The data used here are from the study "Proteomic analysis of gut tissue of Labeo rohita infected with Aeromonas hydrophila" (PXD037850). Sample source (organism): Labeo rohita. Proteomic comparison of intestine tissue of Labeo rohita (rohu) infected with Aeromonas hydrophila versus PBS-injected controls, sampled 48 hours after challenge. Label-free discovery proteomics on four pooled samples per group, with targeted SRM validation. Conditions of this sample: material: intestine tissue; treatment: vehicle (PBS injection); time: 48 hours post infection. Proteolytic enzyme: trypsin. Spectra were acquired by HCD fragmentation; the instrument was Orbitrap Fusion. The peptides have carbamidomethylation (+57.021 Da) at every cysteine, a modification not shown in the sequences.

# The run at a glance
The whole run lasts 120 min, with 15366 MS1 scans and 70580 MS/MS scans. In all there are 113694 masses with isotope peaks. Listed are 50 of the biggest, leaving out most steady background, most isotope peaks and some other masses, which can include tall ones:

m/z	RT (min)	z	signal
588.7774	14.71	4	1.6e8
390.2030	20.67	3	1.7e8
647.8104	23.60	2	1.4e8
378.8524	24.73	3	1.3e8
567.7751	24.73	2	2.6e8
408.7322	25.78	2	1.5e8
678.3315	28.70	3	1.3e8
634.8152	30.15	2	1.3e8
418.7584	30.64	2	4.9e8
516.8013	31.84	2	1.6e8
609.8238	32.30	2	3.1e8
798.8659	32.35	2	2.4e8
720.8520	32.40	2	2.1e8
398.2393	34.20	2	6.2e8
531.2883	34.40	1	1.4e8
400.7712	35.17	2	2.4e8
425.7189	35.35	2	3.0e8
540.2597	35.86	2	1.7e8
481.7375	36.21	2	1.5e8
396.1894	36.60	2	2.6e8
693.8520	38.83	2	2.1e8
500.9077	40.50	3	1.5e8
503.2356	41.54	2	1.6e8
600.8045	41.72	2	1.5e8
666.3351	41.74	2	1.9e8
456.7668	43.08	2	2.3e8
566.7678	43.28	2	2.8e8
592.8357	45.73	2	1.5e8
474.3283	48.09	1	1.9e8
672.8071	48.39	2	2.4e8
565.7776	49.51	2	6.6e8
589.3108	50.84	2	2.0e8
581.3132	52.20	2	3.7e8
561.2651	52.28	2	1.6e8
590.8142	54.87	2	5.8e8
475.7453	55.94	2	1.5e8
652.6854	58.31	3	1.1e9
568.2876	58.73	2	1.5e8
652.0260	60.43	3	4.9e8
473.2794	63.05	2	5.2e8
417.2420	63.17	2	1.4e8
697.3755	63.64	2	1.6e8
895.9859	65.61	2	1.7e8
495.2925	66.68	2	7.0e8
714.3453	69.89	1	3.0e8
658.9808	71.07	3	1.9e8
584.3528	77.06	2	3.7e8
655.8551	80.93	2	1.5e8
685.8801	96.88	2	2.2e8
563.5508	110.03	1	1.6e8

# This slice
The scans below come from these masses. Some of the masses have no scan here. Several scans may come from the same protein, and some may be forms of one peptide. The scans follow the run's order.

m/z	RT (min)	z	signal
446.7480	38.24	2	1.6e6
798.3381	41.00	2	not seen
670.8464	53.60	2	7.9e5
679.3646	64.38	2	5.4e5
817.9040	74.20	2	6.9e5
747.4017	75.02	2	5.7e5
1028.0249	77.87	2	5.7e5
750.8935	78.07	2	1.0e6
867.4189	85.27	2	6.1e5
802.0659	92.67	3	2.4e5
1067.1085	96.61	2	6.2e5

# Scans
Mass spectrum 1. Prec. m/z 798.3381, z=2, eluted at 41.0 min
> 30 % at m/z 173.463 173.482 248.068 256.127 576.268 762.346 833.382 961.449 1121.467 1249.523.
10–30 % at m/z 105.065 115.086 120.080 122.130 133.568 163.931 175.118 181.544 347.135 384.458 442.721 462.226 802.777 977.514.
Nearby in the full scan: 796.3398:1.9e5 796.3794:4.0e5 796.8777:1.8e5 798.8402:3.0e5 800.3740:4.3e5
Possible sequences:
- SCVQCQAWNTGER [near certain, 99%]
Interpreted peaks: 175.12: y1; 462.23: y4; 576.27: y5; 762.35: y6; 833.38: y7; 1121.47: y9; 1249.52: y10; 248.07: b2; 347.14: b3

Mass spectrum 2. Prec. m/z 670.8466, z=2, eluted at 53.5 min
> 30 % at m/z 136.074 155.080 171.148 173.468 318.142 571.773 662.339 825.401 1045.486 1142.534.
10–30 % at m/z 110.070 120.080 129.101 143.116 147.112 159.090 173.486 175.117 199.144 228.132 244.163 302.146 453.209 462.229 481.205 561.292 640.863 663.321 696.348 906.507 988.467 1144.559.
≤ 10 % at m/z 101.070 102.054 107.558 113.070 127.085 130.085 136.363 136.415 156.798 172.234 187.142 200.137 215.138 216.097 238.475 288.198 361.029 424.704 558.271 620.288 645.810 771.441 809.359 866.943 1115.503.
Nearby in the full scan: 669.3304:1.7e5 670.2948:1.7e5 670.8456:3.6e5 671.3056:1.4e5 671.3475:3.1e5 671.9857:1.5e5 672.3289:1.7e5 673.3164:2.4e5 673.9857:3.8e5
Possible sequences:
- VVPGYYTVATDR [near certain, 99%]
Interpreted peaks: 175.12: y1; 462.23: y4; 561.29: y5; 662.34: y6; 825.40: y7; 988.47: y8; 1045.49: y9; 1142.53: y10; 571.77: y10++; 199.14: b2; 171.15: a2; 127.09: internal PG-CO; 155.08: internal PG; 318.14: internal PGY; 481.21: internal PGYY; 136.07: imm(Y)

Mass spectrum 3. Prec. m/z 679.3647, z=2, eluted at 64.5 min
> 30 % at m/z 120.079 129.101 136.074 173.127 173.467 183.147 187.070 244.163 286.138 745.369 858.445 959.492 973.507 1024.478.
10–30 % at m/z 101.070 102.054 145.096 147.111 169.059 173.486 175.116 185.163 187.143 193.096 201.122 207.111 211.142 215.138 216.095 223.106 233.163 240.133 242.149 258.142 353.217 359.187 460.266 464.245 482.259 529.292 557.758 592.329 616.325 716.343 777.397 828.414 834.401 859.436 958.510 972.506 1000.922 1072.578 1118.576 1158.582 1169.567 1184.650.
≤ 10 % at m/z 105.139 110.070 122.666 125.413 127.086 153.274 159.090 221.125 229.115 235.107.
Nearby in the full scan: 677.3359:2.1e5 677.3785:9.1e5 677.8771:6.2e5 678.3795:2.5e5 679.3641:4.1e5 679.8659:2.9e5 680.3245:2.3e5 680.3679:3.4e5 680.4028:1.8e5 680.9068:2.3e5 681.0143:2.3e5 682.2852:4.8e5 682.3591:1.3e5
Possible sequences:
- EGVITIESAVDPK [near certain, 99%]
Interpreted peaks: 147.11: y1; 244.16: y2; 359.19: y3; 529.29: y5; 616.33: y6; 745.37: y7; 858.45: y8; 959.49: y9; 1072.58: y10; 187.07: b2; 286.14: b3; 129.10: y1-H2O; 169.06: b2-H2O; 482.26: b5-H2O; 102.05: a1; 258.14: a3

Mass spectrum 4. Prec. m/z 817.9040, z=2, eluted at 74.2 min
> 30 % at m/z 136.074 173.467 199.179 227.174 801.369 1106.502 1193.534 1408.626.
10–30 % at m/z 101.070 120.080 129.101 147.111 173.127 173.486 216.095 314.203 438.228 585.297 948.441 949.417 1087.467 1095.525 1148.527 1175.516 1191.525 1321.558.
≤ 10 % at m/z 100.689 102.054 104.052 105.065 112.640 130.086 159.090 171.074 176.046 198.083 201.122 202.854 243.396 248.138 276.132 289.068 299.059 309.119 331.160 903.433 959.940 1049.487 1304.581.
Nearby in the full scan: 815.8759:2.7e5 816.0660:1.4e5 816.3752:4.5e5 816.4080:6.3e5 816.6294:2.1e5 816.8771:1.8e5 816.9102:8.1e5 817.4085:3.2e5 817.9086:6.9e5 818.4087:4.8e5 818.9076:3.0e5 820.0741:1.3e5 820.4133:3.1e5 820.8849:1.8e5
Possible sequences:
- ILSQSGTFSEFGSFK [near certain, 99%]
Interpreted peaks: 147.11: y1; 438.23: y4; 585.30: y5; 801.37: y7; 948.44: y8; 1049.49: y9; 1106.50: y10; 1193.53: y11; 1408.63: y13; 227.17: b2; 314.20: b3; 129.10: y1-H2O; 130.09: y1-NH3; 1175.52: y11-H2O; 199.18: a2; 173.13: internal LS-CO; 198.08: internal SQ-H2O; 201.12: internal LS; 216.10: internal SQ; 101.07: imm(Q); 102.05: imm(E); 120.08: imm(F)

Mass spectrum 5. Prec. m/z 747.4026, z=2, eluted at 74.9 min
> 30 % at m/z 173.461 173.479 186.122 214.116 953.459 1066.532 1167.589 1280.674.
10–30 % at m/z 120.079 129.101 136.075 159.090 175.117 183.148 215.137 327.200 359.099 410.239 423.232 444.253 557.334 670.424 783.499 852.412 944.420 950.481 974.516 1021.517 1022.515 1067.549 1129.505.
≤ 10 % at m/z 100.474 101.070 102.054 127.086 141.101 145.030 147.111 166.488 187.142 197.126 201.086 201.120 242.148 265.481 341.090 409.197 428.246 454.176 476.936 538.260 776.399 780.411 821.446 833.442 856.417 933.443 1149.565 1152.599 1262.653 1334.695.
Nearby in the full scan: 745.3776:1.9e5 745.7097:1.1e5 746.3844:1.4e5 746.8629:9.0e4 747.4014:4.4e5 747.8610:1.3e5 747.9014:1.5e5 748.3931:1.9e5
Possible sequences:
- NVITLTSNIDTFR [near certain, 99%]
Interpreted peaks: 175.12: y1; 423.23: y3; 538.26: y4; 852.41: y7; 953.46: y8; 1167.59: y10; 1280.67: y11; 214.12: b2; 327.20: b3; 428.25: b4; 1262.65: y11-H2O; 410.24: b4-H2O; 186.12: a2; 187.14: internal IT-CO; 197.13: internal IT-H2O; 215.14: internal IT; 120.08: imm(F)

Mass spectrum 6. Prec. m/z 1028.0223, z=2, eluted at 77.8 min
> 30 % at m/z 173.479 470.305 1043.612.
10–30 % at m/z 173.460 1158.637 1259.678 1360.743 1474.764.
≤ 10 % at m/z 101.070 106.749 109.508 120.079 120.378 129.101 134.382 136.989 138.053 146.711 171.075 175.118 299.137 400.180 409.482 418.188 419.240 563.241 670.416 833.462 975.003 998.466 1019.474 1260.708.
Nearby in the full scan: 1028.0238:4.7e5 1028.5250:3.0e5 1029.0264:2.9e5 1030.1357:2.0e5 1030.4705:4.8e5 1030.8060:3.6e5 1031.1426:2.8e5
Possible sequences:
- STQTYNTTDPLYSIPVVR [near certain, 99%]
Interpreted peaks: 175.12: y1; 470.31: y4; 670.42: y6; 833.46: y7; 1043.61: y9; 1158.64: y10; 1259.68: y11; 1360.74: y12; 1474.76: y13; 418.19: b4; 171.08: b2-H2O; 299.14: b3-H2O; 400.18: b4-H2O; 563.24: b5-H2O; 101.07: imm(Q)

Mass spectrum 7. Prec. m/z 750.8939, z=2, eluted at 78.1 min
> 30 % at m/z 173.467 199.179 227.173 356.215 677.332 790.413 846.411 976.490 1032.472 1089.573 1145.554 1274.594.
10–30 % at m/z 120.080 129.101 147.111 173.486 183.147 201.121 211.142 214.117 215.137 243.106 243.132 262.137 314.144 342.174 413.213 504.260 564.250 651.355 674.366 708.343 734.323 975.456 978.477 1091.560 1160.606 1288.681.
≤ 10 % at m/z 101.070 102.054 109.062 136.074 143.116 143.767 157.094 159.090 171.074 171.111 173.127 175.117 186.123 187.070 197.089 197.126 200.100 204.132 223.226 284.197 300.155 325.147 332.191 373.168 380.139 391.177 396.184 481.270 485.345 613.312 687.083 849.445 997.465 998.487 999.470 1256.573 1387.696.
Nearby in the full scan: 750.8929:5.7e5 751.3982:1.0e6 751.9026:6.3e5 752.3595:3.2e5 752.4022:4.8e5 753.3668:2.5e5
Possible sequences:
- LLELGEGDGLLEDK [near certain, 99%]
Interpreted peaks: 147.11: y1; 262.14: y2; 391.18: y3; 504.26: y4; 674.37: y6; 846.41: y8; 975.46: y9; 1032.47: y10; 1145.55: y11; 1274.59: y12; 1387.70: y13; 227.17: b2; 356.22: b3; 129.10: y1-H2O; 373.17: y3-H2O; 1256.57: y12-H2O; 199.18: a2; 284.20: internal GLL; 102.05: imm(E)
Likely also present: VNQAIWLLCTGAR [z=2] - 175.12: y1; 214.12: b2; 342.17: b3; 413.21: b4; 564.25: y5; 677.33: y6; 790.41: y7; 976.49: y8; 1089.57: y9; 1160.61: y10

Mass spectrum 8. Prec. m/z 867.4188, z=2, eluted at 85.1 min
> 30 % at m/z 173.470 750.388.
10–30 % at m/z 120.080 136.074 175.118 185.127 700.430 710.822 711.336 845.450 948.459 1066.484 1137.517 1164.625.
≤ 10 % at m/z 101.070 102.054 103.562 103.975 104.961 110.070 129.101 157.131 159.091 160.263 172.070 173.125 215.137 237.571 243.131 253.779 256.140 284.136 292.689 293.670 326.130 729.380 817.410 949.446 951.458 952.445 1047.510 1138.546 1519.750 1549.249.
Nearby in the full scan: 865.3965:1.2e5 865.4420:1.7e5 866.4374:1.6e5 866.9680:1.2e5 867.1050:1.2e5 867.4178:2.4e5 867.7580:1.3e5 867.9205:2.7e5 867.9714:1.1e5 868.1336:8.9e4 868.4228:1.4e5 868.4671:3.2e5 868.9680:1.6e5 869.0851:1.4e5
Possible sequences:
- LAEPWANSDPPFSFR [near certain, 99%]
Interpreted peaks: 175.12: y1; 750.39: y6; 952.45: y8; 1066.48: y9; 1137.52: y10; 185.13: b2; 157.13: a2; 102.05: imm(E); 120.08: imm(F); 159.09: imm(W)

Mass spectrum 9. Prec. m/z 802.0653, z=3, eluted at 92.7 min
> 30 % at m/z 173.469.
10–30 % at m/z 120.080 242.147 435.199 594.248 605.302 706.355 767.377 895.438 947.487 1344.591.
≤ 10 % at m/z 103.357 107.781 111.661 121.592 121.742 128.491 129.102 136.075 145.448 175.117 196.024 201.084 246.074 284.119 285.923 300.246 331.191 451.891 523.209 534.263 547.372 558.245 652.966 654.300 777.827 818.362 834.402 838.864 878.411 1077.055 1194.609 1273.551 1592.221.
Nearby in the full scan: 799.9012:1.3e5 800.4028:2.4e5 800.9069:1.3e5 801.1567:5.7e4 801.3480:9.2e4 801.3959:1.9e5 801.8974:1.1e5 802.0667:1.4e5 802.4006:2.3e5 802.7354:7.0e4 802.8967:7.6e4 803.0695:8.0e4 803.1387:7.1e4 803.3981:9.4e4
Possible sequences:
- ISGNLDAPEGGFDAILQTAVCQK [very likely, 90%]
Interpreted peaks: 435.20: y3; 534.26: y4; 605.30: y5; 706.36: y6; 834.40: y7; 947.49: y8; 1273.55: b13; 1344.59: b14; 129.10: y1-H2O; 654.30: b7-NH3; 284.12: internal DAP; 120.08: imm(F)

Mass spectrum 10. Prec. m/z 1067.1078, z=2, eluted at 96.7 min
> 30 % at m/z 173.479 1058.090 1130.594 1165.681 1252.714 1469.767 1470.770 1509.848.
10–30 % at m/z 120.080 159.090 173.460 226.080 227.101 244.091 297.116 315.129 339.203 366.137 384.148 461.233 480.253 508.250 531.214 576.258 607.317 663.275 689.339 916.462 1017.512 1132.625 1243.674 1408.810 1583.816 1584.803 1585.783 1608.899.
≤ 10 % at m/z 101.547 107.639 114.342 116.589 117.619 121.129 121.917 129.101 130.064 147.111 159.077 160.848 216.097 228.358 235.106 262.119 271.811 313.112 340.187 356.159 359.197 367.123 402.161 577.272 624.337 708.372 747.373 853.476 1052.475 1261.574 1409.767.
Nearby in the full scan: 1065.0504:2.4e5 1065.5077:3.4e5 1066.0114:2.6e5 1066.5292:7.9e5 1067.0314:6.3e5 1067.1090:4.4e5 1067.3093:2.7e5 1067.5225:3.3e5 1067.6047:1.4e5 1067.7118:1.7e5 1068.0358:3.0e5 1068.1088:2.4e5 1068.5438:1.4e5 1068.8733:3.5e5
Possible sequences:
- QPLWVTGVSPPVSLIISPSR [very likely, 90%]
Interpreted peaks: 359.20: y3; 1165.68: y11; 1252.71: y12; 1408.81: y14; 1509.85: y15; 1608.90: y16; 339.20: b3; 624.34: b5; 508.25: b4-NH3; 607.32: b5-NH3; 708.37: b6-NH3; 1243.67: b12-H2O; 1058.09: precursor-H2O++; 159.09: imm(W)

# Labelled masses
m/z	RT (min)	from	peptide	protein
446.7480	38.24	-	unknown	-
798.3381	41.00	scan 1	SCVQCQAWNTGER	Integrin beta (A0A498N603)
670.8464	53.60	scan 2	VVPGYYTVATDR	Integrin beta (A0A498N603)
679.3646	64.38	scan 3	EGVITIESAVDPK	Integrin beta (A0A498N603)
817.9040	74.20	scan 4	ILSQSGTFSEFGSFK	Integrin beta (A0A498N603)
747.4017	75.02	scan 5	NVITLTSNIDTFR	Integrin beta (A0A498N603)
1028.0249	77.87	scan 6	STQTYNTTDPLYSIPVVR	Integrin beta (A0A498N603)
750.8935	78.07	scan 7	LLELGEGDGLLEDK	Integrin beta (A0A498N603)
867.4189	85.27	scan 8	LAEPWANSDPPFSFR	Integrin beta (A0A498N603)
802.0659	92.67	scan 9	ISGNLDAPEGGFDAILQTAVCQK	Integrin beta (A0A498N603)
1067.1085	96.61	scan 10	QPLWVTGVSPPVSLIISPSR	a variant or close relative of Fc receptor-like protein 5 (A0ABQ8LAZ2)

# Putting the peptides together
- Scans 1, 2, 3, 4, 5, 6, 7, 8 and 9: 9 peptides of Integrin beta (ROHU_036626, A0A498N603). These scans cover residues 155-182, 190-212, 350-364, 598-610, 886-897, 1031-1044, 1086-1103 and 1699-1711 of its 1906 residues.